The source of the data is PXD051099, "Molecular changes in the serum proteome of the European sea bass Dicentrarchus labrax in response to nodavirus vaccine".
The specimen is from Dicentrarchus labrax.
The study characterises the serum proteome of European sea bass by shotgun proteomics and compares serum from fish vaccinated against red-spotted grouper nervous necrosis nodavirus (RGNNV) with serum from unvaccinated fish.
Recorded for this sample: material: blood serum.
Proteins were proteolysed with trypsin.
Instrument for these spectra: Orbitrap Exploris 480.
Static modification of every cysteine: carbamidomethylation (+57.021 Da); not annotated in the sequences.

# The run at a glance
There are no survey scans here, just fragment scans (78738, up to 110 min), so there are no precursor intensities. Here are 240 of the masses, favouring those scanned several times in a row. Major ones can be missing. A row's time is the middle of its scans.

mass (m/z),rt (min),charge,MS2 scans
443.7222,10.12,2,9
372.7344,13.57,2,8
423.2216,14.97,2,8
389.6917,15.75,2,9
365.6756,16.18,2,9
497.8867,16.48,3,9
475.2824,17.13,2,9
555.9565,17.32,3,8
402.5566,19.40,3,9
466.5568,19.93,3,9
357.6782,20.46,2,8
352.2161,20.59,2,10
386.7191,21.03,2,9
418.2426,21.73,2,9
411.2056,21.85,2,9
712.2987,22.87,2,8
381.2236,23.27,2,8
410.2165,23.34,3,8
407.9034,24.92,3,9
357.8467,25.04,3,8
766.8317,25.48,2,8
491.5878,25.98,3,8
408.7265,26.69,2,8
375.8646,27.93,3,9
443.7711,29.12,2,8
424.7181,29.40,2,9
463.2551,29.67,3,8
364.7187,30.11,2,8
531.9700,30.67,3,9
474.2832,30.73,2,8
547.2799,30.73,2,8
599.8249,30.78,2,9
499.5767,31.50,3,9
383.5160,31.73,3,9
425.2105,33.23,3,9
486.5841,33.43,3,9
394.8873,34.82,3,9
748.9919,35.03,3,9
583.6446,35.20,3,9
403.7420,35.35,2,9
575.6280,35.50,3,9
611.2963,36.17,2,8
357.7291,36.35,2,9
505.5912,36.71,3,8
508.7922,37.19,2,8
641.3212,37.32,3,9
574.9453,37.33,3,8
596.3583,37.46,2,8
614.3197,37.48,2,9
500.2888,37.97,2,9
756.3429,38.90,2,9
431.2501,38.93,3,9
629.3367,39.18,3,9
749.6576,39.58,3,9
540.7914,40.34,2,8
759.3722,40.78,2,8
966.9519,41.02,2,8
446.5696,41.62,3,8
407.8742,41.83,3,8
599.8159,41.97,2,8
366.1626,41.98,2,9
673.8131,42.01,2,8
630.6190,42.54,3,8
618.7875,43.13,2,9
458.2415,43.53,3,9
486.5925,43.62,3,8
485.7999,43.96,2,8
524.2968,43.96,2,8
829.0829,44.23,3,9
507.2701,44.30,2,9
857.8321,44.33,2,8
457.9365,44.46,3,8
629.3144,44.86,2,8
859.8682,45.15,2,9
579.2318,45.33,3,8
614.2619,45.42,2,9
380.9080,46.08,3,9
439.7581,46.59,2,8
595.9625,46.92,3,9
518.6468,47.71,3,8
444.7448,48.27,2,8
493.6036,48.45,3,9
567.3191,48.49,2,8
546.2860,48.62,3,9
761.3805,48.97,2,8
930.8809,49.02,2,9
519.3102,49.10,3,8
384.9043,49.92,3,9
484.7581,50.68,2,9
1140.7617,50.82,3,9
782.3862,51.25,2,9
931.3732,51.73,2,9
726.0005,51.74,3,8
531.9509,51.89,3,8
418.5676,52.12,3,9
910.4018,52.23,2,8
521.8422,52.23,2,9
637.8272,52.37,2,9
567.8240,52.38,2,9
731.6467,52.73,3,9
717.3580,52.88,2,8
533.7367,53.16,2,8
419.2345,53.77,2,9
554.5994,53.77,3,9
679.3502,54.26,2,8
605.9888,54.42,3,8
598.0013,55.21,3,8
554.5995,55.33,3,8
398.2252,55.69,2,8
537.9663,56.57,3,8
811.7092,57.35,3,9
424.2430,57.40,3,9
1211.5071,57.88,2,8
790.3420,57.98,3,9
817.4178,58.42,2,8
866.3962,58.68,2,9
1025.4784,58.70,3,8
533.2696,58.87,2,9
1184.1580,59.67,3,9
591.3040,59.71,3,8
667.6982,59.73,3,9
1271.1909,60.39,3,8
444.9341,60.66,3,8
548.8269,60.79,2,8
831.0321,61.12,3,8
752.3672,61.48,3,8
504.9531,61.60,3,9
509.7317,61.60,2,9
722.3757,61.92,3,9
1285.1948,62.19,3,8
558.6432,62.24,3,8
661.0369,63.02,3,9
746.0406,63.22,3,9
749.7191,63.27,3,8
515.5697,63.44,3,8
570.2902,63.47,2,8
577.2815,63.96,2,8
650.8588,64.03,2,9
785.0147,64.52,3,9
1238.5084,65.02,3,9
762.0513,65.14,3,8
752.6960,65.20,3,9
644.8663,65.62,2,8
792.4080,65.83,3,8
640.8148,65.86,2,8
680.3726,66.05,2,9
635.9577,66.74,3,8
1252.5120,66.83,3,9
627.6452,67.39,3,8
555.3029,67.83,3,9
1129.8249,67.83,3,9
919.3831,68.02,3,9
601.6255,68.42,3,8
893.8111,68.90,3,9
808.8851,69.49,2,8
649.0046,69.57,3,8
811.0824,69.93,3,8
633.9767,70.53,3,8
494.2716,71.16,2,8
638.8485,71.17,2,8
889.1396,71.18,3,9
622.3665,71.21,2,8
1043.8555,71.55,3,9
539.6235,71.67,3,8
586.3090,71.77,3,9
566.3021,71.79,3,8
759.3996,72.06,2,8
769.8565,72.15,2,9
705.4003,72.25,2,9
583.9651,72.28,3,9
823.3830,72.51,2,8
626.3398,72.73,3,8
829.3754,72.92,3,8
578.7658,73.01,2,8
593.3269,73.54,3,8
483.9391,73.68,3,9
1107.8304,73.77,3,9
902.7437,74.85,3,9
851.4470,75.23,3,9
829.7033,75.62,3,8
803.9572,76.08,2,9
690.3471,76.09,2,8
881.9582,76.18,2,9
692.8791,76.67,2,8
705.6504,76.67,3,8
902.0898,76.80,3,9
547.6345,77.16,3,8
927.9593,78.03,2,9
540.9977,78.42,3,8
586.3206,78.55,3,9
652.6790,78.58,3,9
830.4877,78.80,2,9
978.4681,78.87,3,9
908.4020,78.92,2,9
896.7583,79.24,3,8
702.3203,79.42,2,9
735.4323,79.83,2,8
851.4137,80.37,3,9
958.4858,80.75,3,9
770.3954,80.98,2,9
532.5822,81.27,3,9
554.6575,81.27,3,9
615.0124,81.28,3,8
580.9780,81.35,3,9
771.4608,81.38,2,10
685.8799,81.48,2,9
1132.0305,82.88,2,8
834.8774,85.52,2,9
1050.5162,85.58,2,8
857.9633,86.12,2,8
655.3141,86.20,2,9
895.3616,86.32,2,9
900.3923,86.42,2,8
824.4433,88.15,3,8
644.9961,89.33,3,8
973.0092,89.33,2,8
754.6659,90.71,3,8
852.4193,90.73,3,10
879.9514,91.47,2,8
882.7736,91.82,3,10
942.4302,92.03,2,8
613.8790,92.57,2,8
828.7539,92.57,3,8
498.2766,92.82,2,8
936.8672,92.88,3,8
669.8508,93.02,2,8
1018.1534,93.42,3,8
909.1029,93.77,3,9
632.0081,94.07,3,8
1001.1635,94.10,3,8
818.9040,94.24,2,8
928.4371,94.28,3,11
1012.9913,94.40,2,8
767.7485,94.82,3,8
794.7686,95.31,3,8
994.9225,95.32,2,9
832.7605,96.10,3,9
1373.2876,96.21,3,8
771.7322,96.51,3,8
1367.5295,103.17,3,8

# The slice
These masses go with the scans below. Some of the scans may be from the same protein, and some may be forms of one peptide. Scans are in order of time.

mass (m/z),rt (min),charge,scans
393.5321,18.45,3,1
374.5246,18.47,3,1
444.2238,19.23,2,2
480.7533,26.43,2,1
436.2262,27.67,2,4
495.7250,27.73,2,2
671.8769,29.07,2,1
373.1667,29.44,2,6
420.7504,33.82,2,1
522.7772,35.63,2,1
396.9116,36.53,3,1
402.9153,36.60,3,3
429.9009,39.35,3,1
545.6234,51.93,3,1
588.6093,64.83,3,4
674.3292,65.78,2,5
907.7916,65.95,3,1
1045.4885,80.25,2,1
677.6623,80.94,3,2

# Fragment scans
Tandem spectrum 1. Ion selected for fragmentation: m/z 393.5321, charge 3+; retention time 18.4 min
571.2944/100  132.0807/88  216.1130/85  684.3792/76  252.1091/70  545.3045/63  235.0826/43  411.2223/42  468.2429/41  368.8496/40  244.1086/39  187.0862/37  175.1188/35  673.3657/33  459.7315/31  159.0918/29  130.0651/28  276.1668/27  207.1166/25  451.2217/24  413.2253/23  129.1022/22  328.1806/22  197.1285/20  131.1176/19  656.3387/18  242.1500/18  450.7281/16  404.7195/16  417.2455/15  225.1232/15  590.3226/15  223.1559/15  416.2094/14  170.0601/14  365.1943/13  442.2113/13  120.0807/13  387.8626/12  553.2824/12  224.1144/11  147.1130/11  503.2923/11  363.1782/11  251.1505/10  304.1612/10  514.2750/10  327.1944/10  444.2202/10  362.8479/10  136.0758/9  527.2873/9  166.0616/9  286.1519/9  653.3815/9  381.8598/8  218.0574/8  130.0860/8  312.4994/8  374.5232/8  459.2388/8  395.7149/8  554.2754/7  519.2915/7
Sequence: GWNHLGTHTR - very strong, 99%
From: N-acetylmuramoyl-L-alanine amidase (pglyrp2, A0A8P4G1N3)
What each peak is:
| m/z | ion |
|---|---|
| 159.0918 | Imm-W |
| 175.1188 | y1+ |
| 207.1166 | y3++ |
| 216.1130 | a2+ |
| 223.1559 | internal-HL-CO |
| 224.1144 | internal-NH-CO |
| 244.1086 | b2+ |
| 251.1505 | internal-HL |
| 252.1091 | internal-NH |
| 276.1668 | y2+ |
| 286.1519 | y5++ |
| 312.4994 | y8+++ |
| 365.1943 | internal-NHL |
| 374.5232 | y9+++ |
| 411.2223 | y7++ |
| 413.2253 | y3+ |
| 459.2388 | y8-H2O++ |
| 459.7315 | y8-NH3++ |
| 468.2429 | y8++ |
| 514.2750 | y4+ |
| 553.2824 | y5-H2O+ |
| 571.2944 | y5+ |
| 684.3792 | y6+ |

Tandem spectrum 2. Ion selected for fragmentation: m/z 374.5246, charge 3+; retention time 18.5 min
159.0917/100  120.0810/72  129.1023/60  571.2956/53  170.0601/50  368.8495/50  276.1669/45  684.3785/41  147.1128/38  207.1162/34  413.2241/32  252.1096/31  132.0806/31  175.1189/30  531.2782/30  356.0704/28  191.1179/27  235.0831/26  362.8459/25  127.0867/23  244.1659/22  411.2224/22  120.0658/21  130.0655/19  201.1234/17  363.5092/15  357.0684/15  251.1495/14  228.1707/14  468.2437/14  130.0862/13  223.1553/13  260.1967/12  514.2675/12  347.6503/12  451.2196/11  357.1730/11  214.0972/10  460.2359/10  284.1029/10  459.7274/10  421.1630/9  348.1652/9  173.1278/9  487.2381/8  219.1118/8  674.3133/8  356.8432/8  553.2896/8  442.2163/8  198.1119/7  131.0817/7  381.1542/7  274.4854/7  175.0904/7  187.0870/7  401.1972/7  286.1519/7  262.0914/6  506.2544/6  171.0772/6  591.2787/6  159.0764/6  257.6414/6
Compared with scan 1, this peptide measures about 57.02 Da lighter. Recurring here: scan 1's y3+, y3++, y4+, y5+, y5++, y6+, y7++ and y8++.
Sequence: WNHLGTHTR - very strong, 99%
From: N-acetylmuramoyl-L-alanine amidase (pglyrp2, A0A8P4G1N3)
What each peak is:
| m/z | ion |
|---|---|
| 159.0917 | Imm-W |
| 175.1189 | y1+ |
| 198.1119 | y3-H2O++ |
| 207.1162 | y3++ |
| 257.6414 | y4++ |
| 274.4854 | y7+++ |
| 276.1669 | y2+ |
| 284.1029 | b2-NH3+ |
| 286.1519 | y5++ |
| 368.8495 | parent-NH3+++ |
| 411.2224 | y7++ |
| 413.2241 | y3+ |
| 421.1630 | b3-NH3+ |
| 459.7274 | y8-NH3++ |
| 468.2437 | y8++ |
| 514.2675 | y4+ |
| 553.2896 | y5-H2O+ |
| 571.2956 | y5+ |
| 684.3785 | y6+ |

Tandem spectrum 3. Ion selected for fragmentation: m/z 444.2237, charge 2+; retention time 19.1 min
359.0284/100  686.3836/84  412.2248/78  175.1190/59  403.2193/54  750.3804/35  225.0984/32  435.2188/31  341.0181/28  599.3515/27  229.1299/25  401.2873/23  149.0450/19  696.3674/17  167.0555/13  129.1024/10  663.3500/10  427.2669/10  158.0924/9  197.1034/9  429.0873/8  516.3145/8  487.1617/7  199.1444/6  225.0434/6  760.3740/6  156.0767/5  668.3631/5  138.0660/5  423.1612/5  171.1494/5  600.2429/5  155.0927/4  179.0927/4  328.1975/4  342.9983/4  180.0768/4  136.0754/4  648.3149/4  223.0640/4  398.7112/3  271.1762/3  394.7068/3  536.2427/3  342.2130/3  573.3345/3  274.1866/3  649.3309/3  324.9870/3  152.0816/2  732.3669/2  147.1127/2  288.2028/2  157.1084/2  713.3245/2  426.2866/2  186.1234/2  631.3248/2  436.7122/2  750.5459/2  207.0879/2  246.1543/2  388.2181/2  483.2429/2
Sequence: HSM[Oxidation]DLLR - very strong, 99%
From: N-acetylmuramoyl-L-alanine amidase (pglyrp2, A0A8P4G1N3)
What each peak is:
| m/z | ion |
|---|---|
| 157.1084 | y1-H2O+ |
| 158.0924 | y1-NH3+ |
| 175.1190 | y1+ |
| 197.1034 | a2+ |
| 207.0879 | b2-H2O+ |
| 225.0984 | b2+ |
| 271.1762 | y2-NH3+ |
| 288.2028 | y2+ |
| 401.2873 | y3+ |
| 412.2248 | parent-CH4SO++ |
| 423.1612 | b4-CH4SO+ |
| 435.2188 | parent-H2O++ |
| 487.1617 | b4+ |
| 516.3145 | y4+ |
| 536.2427 | b5-CH4SO+ |
| 599.3515 | y5-CH4SO+ |
| 600.2429 | b5+ |
| 649.3309 | b6-CH4SO+ |
| 663.3500 | y5+ |
| 686.3836 | y6-CH4SO+ |
| 713.3245 | b6+ |
| 732.3669 | y6-H2O+ |
| 750.3804 | y6+ |

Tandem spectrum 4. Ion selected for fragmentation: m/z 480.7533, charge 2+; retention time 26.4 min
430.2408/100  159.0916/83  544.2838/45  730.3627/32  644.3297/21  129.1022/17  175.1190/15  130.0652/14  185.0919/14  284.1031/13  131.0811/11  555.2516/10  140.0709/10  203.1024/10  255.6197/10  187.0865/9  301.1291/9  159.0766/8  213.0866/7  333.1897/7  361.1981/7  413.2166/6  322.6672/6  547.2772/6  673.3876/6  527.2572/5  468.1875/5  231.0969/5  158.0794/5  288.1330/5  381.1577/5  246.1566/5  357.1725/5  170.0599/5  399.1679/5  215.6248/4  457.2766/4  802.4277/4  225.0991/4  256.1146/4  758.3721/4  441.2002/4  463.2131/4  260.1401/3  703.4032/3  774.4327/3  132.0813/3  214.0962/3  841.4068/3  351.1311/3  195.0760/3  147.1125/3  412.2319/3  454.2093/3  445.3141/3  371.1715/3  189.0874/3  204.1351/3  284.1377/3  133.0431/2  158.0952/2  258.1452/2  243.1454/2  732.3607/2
Sequence: ASEGDILQK - strong, 90%
From: Anti-Mullerian hormone (amh, Q0VYL4)
What each peak is:
| m/z | ion |
|---|---|
| 129.1022 | y1-H2O+ |
| 131.0811 | a2+ |
| 147.1125 | y1+ |
| 159.0766 | b2+ |
| 258.1452 | y2-NH3+ |
| 555.2516 | b6-H2O+ |
| 673.3876 | y6+ |
| 802.4277 | y7+ |
Probable second peptide in the scan: ETWNPSAR/2 at m/z 480.73, with y1+ 175.1190, b2+ 231.0969, y2+ 246.1566, y3+ 333.1897, y4+ 430.2408, y5+ 544.2838, y6+ 730.3627

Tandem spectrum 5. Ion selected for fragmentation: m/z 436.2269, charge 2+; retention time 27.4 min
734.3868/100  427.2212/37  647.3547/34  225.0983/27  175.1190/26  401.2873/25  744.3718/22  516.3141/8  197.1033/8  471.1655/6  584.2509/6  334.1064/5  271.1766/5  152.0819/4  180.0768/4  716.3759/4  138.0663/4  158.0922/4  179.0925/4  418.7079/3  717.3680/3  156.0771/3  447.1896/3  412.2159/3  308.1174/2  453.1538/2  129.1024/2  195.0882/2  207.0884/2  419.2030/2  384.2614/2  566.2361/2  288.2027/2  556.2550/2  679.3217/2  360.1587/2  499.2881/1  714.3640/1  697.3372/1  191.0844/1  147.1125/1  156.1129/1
Relative to scan 3, this peptide measures about 15.99 Da lighter. Shared peaks include scan 3's b2+, y1+, y2+, y3+ and y4+. Shifted by that mass: that scan's b4+ to 471.1655, b5+ to 584.2509, b6+ to 697.3372, y5+ to 647.3547, y6+ to 734.3868.
Sequence: HSMDLLR - very strong, 99%
From: N-acetylmuramoyl-L-alanine amidase (pglyrp2, A0A8P4G1N3)
What each peak is:
| m/z | ion |
|---|---|
| 158.0922 | y1-NH3+ |
| 175.1190 | y1+ |
| 197.1033 | a2+ |
| 207.0884 | b2-H2O+ |
| 225.0983 | b2+ |
| 271.1766 | y2-NH3+ |
| 288.2027 | y2+ |
| 334.1064 | internal-SMD |
| 360.1587 | internal-MDL |
| 384.2614 | y3-NH3+ |
| 401.2873 | y3+ |
| 427.2212 | parent-H2O++ |
| 447.1896 | internal-SMDL |
| 453.1538 | b4-H2O+ |
| 471.1655 | b4+ |
| 499.2881 | y4-NH3+ |
| 516.3141 | y4+ |
| 556.2550 | a5+ |
| 566.2361 | b5-H2O+ |
| 584.2509 | b5+ |
| 647.3547 | y5+ |
| 679.3217 | b6-H2O+ |
| 697.3372 | b6+ |
| 716.3759 | y6-H2O+ |
| 734.3868 | y6+ |

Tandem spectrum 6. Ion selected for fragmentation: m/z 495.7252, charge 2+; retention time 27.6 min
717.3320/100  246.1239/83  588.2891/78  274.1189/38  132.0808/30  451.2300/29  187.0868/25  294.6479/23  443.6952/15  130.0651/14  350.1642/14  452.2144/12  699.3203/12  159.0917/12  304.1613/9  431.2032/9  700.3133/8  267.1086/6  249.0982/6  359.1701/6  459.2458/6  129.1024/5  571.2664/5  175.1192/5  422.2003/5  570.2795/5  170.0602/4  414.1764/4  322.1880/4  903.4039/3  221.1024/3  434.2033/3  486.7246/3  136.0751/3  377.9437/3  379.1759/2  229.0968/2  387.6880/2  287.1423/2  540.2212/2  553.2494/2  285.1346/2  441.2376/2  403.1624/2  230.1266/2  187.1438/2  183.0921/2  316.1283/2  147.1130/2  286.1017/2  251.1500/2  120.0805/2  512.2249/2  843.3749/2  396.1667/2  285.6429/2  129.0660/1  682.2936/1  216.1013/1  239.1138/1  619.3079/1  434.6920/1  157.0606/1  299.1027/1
Sequence: SWEHFRE - very strong, 99%
From: N-acetylmuramoyl-L-alanine amidase (pglyrp2, A0A8P4G1N3)
What each peak is:
| m/z | ion |
|---|---|
| 120.0805 | Imm-F |
| 159.0917 | Imm-W |
| 239.1138 | internal-EH-CO |
| 246.1239 | a2+ |
| 249.0982 | internal-EH-H2O |
| 267.1086 | internal-EH |
| 274.1189 | b2+ |
| 285.1346 | internal-HF |
| 285.6429 | y4-H2O++ |
| 294.6479 | y4++ |
| 304.1613 | y2+ |
| 316.1283 | internal-WE |
| 350.1642 | y5-H2O++ |
| 359.1701 | y5++ |
| 396.1667 | internal-EHF-H2O |
| 403.1624 | b3+ |
| 414.1764 | internal-EHF |
| 422.2003 | b6++ |
| 434.2033 | y3-NH3+ |
| 441.2376 | internal-HFR |
| 443.6952 | y6-NH3++ |
| 451.2300 | y3+ |
| 452.2144 | y6++ |
| 486.7246 | parent-H2O++ |
| 512.2249 | a4+ |
| 540.2212 | b4+ |
| 570.2795 | y4-H2O+ |
| 571.2664 | y4-NH3+ |
| 588.2891 | y4+ |
| 699.3203 | y5-H2O+ |
| 717.3320 | y5+ |
| 903.4039 | y6+ |

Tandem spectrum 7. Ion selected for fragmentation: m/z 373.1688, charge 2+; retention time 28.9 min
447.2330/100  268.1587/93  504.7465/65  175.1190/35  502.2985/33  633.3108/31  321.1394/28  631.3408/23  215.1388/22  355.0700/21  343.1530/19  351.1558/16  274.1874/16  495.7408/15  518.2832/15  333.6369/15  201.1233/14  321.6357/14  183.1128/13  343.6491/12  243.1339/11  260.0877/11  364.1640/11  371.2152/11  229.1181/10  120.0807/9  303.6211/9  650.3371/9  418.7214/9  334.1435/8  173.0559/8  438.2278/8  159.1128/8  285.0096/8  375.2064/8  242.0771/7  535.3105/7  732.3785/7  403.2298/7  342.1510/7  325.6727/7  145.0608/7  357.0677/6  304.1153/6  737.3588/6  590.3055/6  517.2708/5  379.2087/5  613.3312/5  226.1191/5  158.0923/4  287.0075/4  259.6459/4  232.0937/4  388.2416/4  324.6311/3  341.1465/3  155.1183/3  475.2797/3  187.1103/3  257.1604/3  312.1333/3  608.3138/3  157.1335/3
Sequence: unknown

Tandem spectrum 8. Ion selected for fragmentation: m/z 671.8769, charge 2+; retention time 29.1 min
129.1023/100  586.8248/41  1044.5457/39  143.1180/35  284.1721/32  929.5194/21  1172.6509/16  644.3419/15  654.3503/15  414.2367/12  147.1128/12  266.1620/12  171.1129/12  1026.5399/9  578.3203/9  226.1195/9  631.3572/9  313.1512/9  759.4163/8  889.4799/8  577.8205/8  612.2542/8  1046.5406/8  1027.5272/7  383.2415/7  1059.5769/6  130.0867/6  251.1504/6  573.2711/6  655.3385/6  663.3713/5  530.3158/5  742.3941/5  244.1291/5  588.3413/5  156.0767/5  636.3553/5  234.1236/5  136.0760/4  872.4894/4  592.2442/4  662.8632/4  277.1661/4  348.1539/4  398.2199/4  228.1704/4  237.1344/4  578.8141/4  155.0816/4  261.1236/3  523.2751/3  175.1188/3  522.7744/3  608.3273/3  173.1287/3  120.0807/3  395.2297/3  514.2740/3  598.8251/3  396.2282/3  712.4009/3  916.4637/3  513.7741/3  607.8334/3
Sequence: AVKDGLQTFVHK - very strong, 99%
From: N-acetylmuramoyl-L-alanine amidase (pglyrp2, A0A8P4G1N3)
What each peak is:
| m/z | ion |
|---|---|
| 120.0807 | Imm-F |
| 129.1023 | y1-H2O+ |
| 130.0867 | y1-NH3+ |
| 143.1180 | a2+ |
| 147.1128 | y1+ |
| 171.1129 | b2+ |
| 228.1704 | internal-VK |
| 237.1344 | internal-VH |
| 244.1291 | internal-KD |
| 266.1620 | y2-H2O+ |
| 284.1721 | y2+ |
| 383.2415 | y3+ |
| 396.2282 | b4-H2O+ |
| 398.2199 | b8-H2O++ |
| 414.2367 | b4+ |
| 513.7741 | y9-H2O++ |
| 514.2740 | y9-H2O++ M+1 |
| 522.7744 | y9++ |
| 523.2751 | y9++ M+1 |
| 530.3158 | y4+ |
| 577.8205 | y10-H2O++ |
| 578.3203 | y10-NH3++ |
| 586.8248 | y10++ |
| 598.8251 | b11++ |
| 631.3572 | y5+ |
| 636.3553 | y11++ |
| 662.8632 | parent-H2O++ |
| 663.3713 | parent-NH3++ |
| 712.4009 | b7+ |
| 742.3941 | y6-NH3+ |
| 759.4163 | y6+ |
| 872.4894 | y7+ |
| 929.5194 | y8+ |
| 1026.5399 | y9-H2O+ |
| 1027.5272 | y9-NH3+ |
| 1044.5457 | y9+ |
| 1059.5769 | b10+ |
| 1172.6509 | y10+ |

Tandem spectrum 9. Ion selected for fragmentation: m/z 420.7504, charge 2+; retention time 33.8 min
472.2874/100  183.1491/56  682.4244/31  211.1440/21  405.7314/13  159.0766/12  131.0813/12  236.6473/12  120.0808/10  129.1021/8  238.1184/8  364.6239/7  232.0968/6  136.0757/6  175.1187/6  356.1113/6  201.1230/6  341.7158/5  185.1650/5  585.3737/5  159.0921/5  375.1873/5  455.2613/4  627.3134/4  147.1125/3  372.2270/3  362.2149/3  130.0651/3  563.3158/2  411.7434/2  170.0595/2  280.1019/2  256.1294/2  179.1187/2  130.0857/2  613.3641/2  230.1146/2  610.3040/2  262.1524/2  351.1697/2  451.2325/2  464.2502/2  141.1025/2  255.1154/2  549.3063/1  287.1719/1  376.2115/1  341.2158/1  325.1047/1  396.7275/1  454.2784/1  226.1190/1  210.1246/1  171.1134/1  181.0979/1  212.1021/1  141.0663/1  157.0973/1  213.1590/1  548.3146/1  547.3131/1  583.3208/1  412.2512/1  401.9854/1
Sequence: GTPIPLSR - very strong, 98%
From: N-acetylmuramoyl-L-alanine amidase (pglyrp2, A0A8P4G1N3)
What each peak is:
| m/z | ion |
|---|---|
| 131.0813 | a2+ |
| 141.0663 | b2-H2O+ |
| 159.0766 | b2+ |
| 175.1187 | y1+ |
| 183.1491 | internal-PI-CO |
| 201.1230 | internal-LS |
| 211.1440 | internal-PI |
| 236.6473 | y4++ |
| 238.1184 | b3-H2O+ |
| 256.1294 | b3+ |
| 262.1524 | y2+ |
| 341.7158 | y6++ |
| 411.7434 | parent-H2O++ |
| 454.2784 | y4-H2O+ |
| 455.2613 | y4-NH3+ |
| 472.2874 | y4+ |
| 585.3737 | y5+ |
| 682.4244 | y6+ |

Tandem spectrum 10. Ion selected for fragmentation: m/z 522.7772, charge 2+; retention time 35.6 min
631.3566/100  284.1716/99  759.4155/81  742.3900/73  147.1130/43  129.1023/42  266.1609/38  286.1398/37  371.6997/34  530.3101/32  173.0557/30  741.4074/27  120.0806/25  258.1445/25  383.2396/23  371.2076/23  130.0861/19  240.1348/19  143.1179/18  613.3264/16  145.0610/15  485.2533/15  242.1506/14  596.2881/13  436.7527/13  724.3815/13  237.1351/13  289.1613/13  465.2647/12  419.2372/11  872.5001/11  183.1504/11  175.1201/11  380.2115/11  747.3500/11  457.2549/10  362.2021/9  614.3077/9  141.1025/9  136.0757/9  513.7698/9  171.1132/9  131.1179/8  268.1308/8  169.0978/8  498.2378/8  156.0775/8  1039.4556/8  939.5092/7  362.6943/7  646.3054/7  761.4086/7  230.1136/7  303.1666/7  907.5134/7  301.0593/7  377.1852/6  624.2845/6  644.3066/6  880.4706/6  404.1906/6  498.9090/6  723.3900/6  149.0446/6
Relative to scan 8, this peptide measures about 298.20 Da lighter. The peaks in common include scan 8's y1+, y2+, y3+, y4+, y5+, y6+ and y7+.
Sequence: DGLQTFVHK - very strong, 99%
From: N-acetylmuramoyl-L-alanine amidase (pglyrp2, A0A8P4G1N3)
What each peak is:
| m/z | ion |
|---|---|
| 120.0806 | Imm-F |
| 129.1023 | y1-H2O+ |
| 130.0861 | y1-NH3+ |
| 143.1179 | internal-GL-CO |
| 145.0610 | a2+ |
| 147.1130 | y1+ |
| 171.1132 | internal-GL |
| 173.0557 | b2+ |
| 230.1136 | internal-QT |
| 237.1351 | internal-VH |
| 242.1506 | internal-LQ |
| 258.1445 | a3+ |
| 266.1609 | y2-H2O+ |
| 268.1308 | b3-H2O+ |
| 284.1716 | y2+ |
| 286.1398 | b3+ |
| 371.2076 | y6-H2O++ |
| 371.6997 | y6-NH3++ |
| 377.1852 | internal-QTF |
| 380.2115 | y6++ |
| 383.2396 | y3+ |
| 436.7527 | y7++ |
| 465.2647 | y8++ |
| 485.2533 | internal-TFVH |
| 513.7698 | parent-H2O++ |
| 530.3101 | y4+ |
| 631.3566 | y5+ |
| 644.3066 | b6-H2O+ |
| 741.4074 | y6-H2O+ |
| 742.3900 | y6-NH3+ |
| 759.4155 | y6+ |
| 872.5001 | y7+ |

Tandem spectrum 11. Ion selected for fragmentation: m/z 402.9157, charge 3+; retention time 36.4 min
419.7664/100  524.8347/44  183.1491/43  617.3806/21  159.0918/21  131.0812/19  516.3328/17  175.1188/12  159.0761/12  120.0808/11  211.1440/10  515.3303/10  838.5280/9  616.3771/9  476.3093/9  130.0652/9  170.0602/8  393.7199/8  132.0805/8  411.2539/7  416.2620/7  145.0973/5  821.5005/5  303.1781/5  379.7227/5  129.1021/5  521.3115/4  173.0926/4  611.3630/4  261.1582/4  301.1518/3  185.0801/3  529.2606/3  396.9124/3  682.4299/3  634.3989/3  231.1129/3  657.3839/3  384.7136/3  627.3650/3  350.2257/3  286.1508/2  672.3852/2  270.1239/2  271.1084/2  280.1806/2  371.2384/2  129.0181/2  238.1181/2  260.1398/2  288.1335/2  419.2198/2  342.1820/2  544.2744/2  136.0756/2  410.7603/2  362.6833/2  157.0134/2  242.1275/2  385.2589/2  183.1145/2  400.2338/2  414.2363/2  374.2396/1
Compared with scan 9, this peptide measures about 366.24 Da heavier. Recurring here: that scan's b2+ and y1+. Moved by the same mass, divided by the ion's charge: that scan's y4+ to 838.5280 (y7+ here), y4++ to 419.7664 (y7++ here), y6++ to 524.8347 (y9++ here).
Sequence: GTPIPLSRPLR - very strong, 99%
From: N-acetylmuramoyl-L-alanine amidase (pglyrp2, A0A8P4G1N3)
What each peak is:
| m/z | ion |
|---|---|
| 131.0812 | a2+ |
| 159.0761 | b2+ |
| 175.1188 | y1+ |
| 183.1491 | internal-PI-CO |
| 211.1440 | internal-PI |
| 238.1181 | b3-H2O+ |
| 350.2257 | y9+++ |
| 371.2384 | y6++ |
| 385.2589 | y3+ |
| 396.9124 | parent-H2O+++ |
| 410.7603 | y7-H2O++ |
| 411.2539 | y7-NH3++ |
| 419.7664 | y7++ |
| 476.3093 | y8++ |
| 524.8347 | y9++ |
| 611.3630 | y5-NH3+ |
| 821.5005 | y7-NH3+ |
| 838.5280 | y7+ |

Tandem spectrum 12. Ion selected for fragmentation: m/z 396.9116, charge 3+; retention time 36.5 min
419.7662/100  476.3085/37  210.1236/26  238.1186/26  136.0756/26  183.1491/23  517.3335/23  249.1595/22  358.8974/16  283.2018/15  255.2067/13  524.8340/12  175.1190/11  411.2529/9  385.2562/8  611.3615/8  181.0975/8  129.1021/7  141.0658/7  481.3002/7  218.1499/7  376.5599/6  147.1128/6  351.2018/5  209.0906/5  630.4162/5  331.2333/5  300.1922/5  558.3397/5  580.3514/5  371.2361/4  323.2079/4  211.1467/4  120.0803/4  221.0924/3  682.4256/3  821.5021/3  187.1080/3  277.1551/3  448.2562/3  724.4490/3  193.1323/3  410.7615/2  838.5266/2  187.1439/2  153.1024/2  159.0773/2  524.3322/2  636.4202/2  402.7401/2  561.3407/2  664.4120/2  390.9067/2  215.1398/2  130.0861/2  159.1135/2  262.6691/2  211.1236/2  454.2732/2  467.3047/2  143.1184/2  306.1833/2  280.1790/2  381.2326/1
Against scan 11, the neutral mass is about 18.01 Da lighter. Recurring here: scan 11's y1+, y3+, y6++, y7+, y7++, y8++ and y9++. Moved by the same mass: scan 11's b2+ to 141.0658.
Sequence: GT[Dehydrated]PIPLSRPLR - strong, 90%
From: N-acetylmuramoyl-L-alanine amidase (pglyrp2, A0A8P4G1N3)
What each peak is:
| m/z | ion |
|---|---|
| 141.0658 | b2+ |
| 153.1024 | internal-T[Dehydrated]P-CO |
| 175.1190 | y1+ |
| 181.0975 | internal-T[Dehydrated]P |
| 193.1323 | y3++ |
| 210.1236 | a3+ |
| 238.1186 | b3+ |
| 262.6691 | y4-NH3++ |
| 306.1833 | y5-NH3++ |
| 323.2079 | a4+ |
| 351.2018 | b4+ |
| 371.2361 | y6++ |
| 385.2562 | y3+ |
| 390.9067 | parent-H2O+++ |
| 402.7401 | b8++ |
| 410.7615 | y7-H2O++ |
| 411.2529 | y7-NH3++ |
| 419.7662 | y7++ |
| 448.2562 | b5+ |
| 467.3047 | y8-H2O++ |
| 476.3085 | y8++ |
| 524.3322 | y4-NH3+ |
| 524.8340 | y9++ |
| 561.3407 | b6+ |
| 611.3615 | y5-NH3+ |
| 664.4120 | internal-PIPLSR |
| 724.4490 | y6-NH3+ |
| 821.5021 | y7-NH3+ |
| 838.5266 | y7+ |

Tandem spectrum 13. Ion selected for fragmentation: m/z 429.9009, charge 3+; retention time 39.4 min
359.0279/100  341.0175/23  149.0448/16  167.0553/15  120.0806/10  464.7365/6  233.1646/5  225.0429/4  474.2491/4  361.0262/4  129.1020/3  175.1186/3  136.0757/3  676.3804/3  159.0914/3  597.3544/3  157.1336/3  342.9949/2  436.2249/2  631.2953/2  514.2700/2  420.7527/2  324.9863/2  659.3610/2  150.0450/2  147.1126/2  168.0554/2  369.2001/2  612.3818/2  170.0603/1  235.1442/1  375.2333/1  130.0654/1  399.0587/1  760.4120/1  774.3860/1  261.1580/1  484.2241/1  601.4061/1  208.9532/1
Sequence: FLVGPDGKPAMR - strong, 90%
From: Glutathione peroxidase (A0A8C4HPF4)
What each peak is:
| m/z | ion |
|---|---|
| 120.0806 | Imm-F |
| 175.1186 | y1+ |
| 233.1646 | a2+ |
| 261.1580 | b2+ |
| 436.2249 | y8++ |
| 464.7365 | y9++ |
| 474.2491 | y4+ |
| 514.2700 | y10++ |
| 659.3610 | y6+ |
| 774.3860 | y7+ |

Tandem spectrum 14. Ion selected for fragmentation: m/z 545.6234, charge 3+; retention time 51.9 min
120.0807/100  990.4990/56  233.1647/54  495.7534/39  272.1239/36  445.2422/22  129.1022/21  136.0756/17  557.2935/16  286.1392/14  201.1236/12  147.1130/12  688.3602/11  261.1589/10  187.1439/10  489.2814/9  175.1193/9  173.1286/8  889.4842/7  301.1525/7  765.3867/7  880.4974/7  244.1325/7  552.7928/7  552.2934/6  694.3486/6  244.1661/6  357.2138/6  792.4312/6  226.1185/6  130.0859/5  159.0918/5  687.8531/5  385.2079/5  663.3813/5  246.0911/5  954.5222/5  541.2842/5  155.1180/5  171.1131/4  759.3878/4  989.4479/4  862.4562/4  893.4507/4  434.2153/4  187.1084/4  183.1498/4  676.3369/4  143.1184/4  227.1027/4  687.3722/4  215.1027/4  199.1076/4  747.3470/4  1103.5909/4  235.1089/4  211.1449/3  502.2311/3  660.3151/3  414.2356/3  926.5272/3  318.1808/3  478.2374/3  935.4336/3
Sequence: FLGDVLPQAHPESPK - very strong, 99%
From: Anti-Mullerian hormone (amh, Q0VYL4)
What each peak is:
| m/z | ion |
|---|---|
| 120.0807 | Imm-F |
| 129.1022 | y1-H2O+ |
| 130.0859 | y1-NH3+ |
| 143.1184 | internal-LG-CO |
| 147.1130 | y1+ |
| 171.1131 | internal-LG |
| 183.1498 | internal-LP-CO |
| 187.1084 | internal-DV-CO |
| 199.1076 | internal-PE-CO |
| 211.1449 | internal-LP |
| 215.1027 | internal-DV |
| 226.1185 | internal-PQ |
| 227.1027 | internal-PE |
| 233.1647 | a2+ |
| 244.1661 | y2+ |
| 261.1589 | b2+ |
| 272.1239 | internal-GDV |
| 286.1392 | internal-LGD |
| 318.1808 | b3+ |
| 385.2079 | internal-LGDV |
| 434.2153 | internal-PQAH |
| 495.7534 | y9++ |
| 552.2934 | y10++ |
| 552.7928 | y10++ M+1 |
| 557.2935 | y5+ |
| 676.3369 | y6-H2O+ |
| 687.8531 | y13++ |
| 694.3486 | y6+ |
| 765.3867 | y7+ |
| 893.4507 | y8+ |
| 990.4990 | y9+ |
| 1103.5909 | y10+ |

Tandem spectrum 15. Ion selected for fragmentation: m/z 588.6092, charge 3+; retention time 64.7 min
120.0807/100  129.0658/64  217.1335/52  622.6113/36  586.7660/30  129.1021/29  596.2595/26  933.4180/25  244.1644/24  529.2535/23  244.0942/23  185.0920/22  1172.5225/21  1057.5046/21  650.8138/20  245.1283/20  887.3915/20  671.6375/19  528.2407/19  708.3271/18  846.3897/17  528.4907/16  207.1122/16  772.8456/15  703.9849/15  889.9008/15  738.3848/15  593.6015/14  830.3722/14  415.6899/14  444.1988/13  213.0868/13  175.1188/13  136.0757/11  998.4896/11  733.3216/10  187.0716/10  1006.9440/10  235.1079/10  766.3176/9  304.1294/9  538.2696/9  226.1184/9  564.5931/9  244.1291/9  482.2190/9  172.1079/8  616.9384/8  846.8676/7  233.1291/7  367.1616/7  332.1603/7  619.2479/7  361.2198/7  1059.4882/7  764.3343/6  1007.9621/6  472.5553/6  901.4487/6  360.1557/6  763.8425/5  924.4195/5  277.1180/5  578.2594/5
Sequence: DKNTCFPYTVYMPK - moderate, 75%
What each peak is:
| m/z | ion |
|---|---|
| 120.0807 | Imm-F |
| 129.1021 | y1-H2O+ |
| 136.0757 | Imm-Y |
| 226.1184 | b2-H2O+ |
| 244.1291 | b2+ |
| 244.1644 | y2+ |
| 538.2696 | y4+ |
| 619.2479 | b5+ |
| 738.3848 | y6+ |
| 766.3176 | b6+ |
| 901.4487 | y7+ |

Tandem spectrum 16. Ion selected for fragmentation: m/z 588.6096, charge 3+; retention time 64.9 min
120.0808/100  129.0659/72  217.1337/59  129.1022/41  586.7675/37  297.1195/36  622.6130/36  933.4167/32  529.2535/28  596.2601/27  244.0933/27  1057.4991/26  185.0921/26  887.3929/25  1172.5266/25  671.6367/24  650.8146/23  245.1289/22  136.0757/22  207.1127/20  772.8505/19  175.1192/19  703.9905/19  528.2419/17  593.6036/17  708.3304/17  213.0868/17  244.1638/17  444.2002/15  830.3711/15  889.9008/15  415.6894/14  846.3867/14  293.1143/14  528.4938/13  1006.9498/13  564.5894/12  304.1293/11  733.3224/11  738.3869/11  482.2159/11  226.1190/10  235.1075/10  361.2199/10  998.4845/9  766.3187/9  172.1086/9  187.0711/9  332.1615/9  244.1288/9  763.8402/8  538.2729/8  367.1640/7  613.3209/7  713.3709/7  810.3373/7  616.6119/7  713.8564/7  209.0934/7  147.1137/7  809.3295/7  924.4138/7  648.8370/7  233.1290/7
Sequence: DKNTCFPYTVYMPK - weak, 40%
What each peak is:
| m/z | ion |
|---|---|
| 120.0808 | Imm-F |
| 129.1022 | y1-H2O+ |
| 136.0757 | Imm-Y |
| 147.1137 | y1+ |
| 226.1190 | b2-H2O+ |
| 244.1288 | b2+ |
| 244.1638 | y2+ |
| 538.2729 | y4+ |
| 738.3869 | y6+ |
| 766.3187 | b6+ |
| 998.4845 | y8+ |

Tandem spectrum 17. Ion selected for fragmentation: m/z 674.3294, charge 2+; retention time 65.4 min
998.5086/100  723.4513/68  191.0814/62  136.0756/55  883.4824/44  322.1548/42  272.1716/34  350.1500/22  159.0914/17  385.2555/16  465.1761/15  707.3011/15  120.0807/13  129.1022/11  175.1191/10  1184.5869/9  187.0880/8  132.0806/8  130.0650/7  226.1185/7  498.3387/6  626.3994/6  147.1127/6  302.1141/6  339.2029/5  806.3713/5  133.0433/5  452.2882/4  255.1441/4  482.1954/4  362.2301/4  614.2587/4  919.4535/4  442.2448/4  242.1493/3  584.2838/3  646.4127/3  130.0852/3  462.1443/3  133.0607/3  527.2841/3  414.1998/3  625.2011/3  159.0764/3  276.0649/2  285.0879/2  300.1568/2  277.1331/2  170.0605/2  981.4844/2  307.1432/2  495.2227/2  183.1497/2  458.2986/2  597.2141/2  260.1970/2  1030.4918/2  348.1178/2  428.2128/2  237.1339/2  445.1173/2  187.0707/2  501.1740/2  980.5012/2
Sequence: YWDCPQIIPR - very strong, 99%
From: N-acetylmuramoyl-L-alanine amidase (pglyrp2, A0A8P4G1N3)
What each peak is:
| m/z | ion |
|---|---|
| 133.0433 | Imm-C(cam) |
| 136.0756 | Imm-Y |
| 159.0914 | Imm-W |
| 175.1191 | y1+ |
| 226.1185 | internal-PQ |
| 242.1493 | internal-QI |
| 255.1441 | y2-NH3+ |
| 272.1716 | y2+ |
| 276.0649 | internal-DC |
| 302.1141 | internal-WD |
| 322.1548 | a2+ |
| 339.2029 | internal-PQI |
| 350.1500 | b2+ |
| 362.2301 | y6++ |
| 385.2555 | y3+ |
| 442.2448 | y7++ |
| 452.2882 | internal-PQII |
| 462.1443 | internal-WDC |
| 465.1761 | b3+ |
| 498.3387 | y4+ |
| 501.1740 | internal-DCPQ |
| 584.2838 | y9-NH3++ |
| 597.2141 | a4+ |
| 625.2011 | b4+ |
| 626.3994 | y5+ |
| 723.4513 | y6+ |
| 883.4824 | y7+ |
| 980.5012 | y8-H2O+ |
| 981.4844 | y8-NH3+ |
| 998.5086 | y8+ |
| 1184.5869 | y9+ |

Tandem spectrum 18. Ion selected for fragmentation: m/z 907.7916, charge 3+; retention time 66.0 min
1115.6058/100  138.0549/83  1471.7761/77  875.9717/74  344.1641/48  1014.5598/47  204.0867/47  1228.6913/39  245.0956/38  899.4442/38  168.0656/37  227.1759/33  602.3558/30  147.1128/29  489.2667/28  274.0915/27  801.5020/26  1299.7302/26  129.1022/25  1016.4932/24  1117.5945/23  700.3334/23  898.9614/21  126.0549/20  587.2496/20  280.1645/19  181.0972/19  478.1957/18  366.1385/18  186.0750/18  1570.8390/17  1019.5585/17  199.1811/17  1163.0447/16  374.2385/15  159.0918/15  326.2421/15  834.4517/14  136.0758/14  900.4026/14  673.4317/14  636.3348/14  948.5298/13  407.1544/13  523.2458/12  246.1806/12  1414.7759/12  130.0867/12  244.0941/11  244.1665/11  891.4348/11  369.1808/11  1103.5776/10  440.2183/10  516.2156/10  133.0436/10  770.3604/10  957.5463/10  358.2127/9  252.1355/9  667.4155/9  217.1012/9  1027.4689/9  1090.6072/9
Sequence: LLVAPNTANINNCHGSCAFPLVNPK - moderate, 80%
From: Anti-Mullerian hormone (amh, Q0VYL4), if the peptide is right
What each peak is:
| m/z | ion |
|---|---|
| 129.1022 | y1-H2O+ |
| 130.0867 | y1-NH3+ |
| 133.0436 | Imm-C(cam) |
| 147.1128 | y1+ |
| 199.1811 | a2+ |
| 227.1759 | b2+ |
| 244.1665 | y2+ |
| 326.2421 | b3+ |
| 358.2127 | y3+ |
| 667.4155 | y6+ |
| 1163.0447 | y21++ |
Probable second peptide in the scan: M[Oxidation]PVGDAITGNQILDQVK/2 at m/z 907.97, with b2+ 245.0956, y2+ 246.1806, b3+ 344.1641, y3+ 374.2385, y4+ 489.2667, b5+ 516.2156, b6+ 587.2496, y5+ 602.3558, b7+ 700.3334, y9+ 1014.5598, y10+ 1115.6058, y11+ 1228.6913, y12+ 1299.7302, y14+ 1471.7761, y15+ 1570.8390

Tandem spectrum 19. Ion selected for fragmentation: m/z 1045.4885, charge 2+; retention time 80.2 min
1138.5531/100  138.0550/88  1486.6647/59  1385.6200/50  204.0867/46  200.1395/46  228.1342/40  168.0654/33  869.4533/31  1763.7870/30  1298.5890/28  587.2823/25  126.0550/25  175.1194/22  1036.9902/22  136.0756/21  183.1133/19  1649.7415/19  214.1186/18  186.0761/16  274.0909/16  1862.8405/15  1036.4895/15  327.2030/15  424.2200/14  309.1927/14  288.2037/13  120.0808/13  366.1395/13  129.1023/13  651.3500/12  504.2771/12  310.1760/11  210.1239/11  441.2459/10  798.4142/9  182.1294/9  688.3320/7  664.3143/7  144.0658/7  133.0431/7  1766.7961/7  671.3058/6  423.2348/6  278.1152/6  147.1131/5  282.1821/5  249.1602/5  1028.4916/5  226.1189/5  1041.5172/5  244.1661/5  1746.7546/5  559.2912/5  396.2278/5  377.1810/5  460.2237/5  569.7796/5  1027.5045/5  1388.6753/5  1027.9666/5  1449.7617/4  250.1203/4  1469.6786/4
Sequence: QVVNYTSCPGDAFFSEIR - very strong, 99%
From: N-acetylmuramoyl-L-alanine amidase (pglyrp2, A0A8P4G1N3)
What each peak is:
| m/z | ion |
|---|---|
| 120.0808 | Imm-F |
| 133.0431 | Imm-C(cam) |
| 136.0756 | Imm-Y |
| 175.1194 | y1+ |
| 200.1395 | a2+ |
| 210.1239 | b2-H2O+ |
| 214.1186 | internal-VN |
| 228.1342 | b2+ |
| 250.1203 | internal-NY-CO |
| 278.1152 | internal-NY |
| 288.2037 | y2+ |
| 309.1927 | b3-H2O+ |
| 310.1760 | b3-NH3+ |
| 327.2030 | b3+ |
| 377.1810 | internal-VNY |
| 423.2348 | b4-H2O+ |
| 424.2200 | b4-NH3+ |
| 441.2459 | b4+ |
| 504.2771 | y4+ |
| 569.7796 | y10++ |
| 587.2823 | b5-NH3+ |
| 651.3500 | y5+ |
| 688.3320 | b6-NH3+ |
| 798.4142 | y6+ |
| 869.4533 | y7+ |
| 1036.4895 | parent-H2O++ |
| 1036.9902 | parent-H2O++ M+1 |
| 1138.5531 | y10+ |
| 1298.5890 | y11+ |
| 1385.6200 | y12+ |
| 1486.6647 | y13+ |
| 1649.7415 | y14+ |
| 1746.7546 | y15-NH3+ |
| 1763.7870 | y15+ |
| 1862.8405 | y16+ |

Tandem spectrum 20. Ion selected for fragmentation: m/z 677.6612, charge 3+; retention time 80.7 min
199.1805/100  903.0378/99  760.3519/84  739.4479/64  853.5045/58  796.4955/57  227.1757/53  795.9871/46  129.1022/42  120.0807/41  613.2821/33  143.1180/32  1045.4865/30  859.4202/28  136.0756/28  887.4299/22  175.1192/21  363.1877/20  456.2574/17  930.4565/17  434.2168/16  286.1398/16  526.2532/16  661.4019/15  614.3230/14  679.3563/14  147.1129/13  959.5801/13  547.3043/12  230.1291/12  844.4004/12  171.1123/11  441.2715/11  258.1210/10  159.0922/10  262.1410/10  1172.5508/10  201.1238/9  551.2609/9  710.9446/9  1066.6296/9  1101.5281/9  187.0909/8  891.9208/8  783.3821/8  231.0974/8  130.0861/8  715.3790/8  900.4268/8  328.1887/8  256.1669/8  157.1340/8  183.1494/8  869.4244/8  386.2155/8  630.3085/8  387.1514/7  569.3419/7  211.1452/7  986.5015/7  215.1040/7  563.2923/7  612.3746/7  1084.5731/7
Sequence: no confident match

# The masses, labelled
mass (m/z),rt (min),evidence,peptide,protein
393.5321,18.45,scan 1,GWNHLGTHTR,pglyrp2
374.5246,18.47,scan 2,WNHLGTHTR,pglyrp2
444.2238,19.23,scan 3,HSM[Oxidation]DLLR,pglyrp2
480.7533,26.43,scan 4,ASEGDILQK,amh
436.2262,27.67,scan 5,HSMDLLR,pglyrp2
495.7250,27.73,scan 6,SWEHFRE,pglyrp2
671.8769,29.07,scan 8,AVKDGLQTFVHK,pglyrp2
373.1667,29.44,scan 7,no label,-
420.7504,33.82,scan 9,GTPIPLSR,pglyrp2
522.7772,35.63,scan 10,DGLQTFVHK,pglyrp2
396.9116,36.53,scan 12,GT[Dehydrated]PIPLSRPLR,pglyrp2
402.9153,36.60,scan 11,GTPIPLSRPLR,pglyrp2
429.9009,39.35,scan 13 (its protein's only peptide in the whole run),FLVGPDGKPAMR,Glutathione peroxidase (A0A8C4HPF4) (rests on one peptide)
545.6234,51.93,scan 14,FLGDVLPQAHPESPK,amh
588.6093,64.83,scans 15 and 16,DKNTCFPYTVYMPK (uncertain),-
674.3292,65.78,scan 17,YWDCPQIIPR,pglyrp2
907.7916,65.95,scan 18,LLVAPNTANINNCHGSCAFPLVNPK (uncertain),"amh, if the peptide is right"
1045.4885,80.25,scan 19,QVVNYTSCPGDAFFSEIR,pglyrp2
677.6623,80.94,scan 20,no label,-

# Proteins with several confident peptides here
- Scans 1, 2, 3, 5, 6, 8, 9, 10, 11, 12, 17 and 19: 10 peptides of N-acetylmuramoyl-L-alanine amidase (pglyrp2, A0A8P4G1N3). These scans cover residues 301-322, 332-342, 399-408, 431-437 and 461-485 of its 485 residues.
- Scans 4 and 14: 2 peptides of Anti-Mullerian hormone (amh, Q0VYL4). These scans cover residues 201-209 and 279-293 of its 533 residues. Scan 18 may belong here too.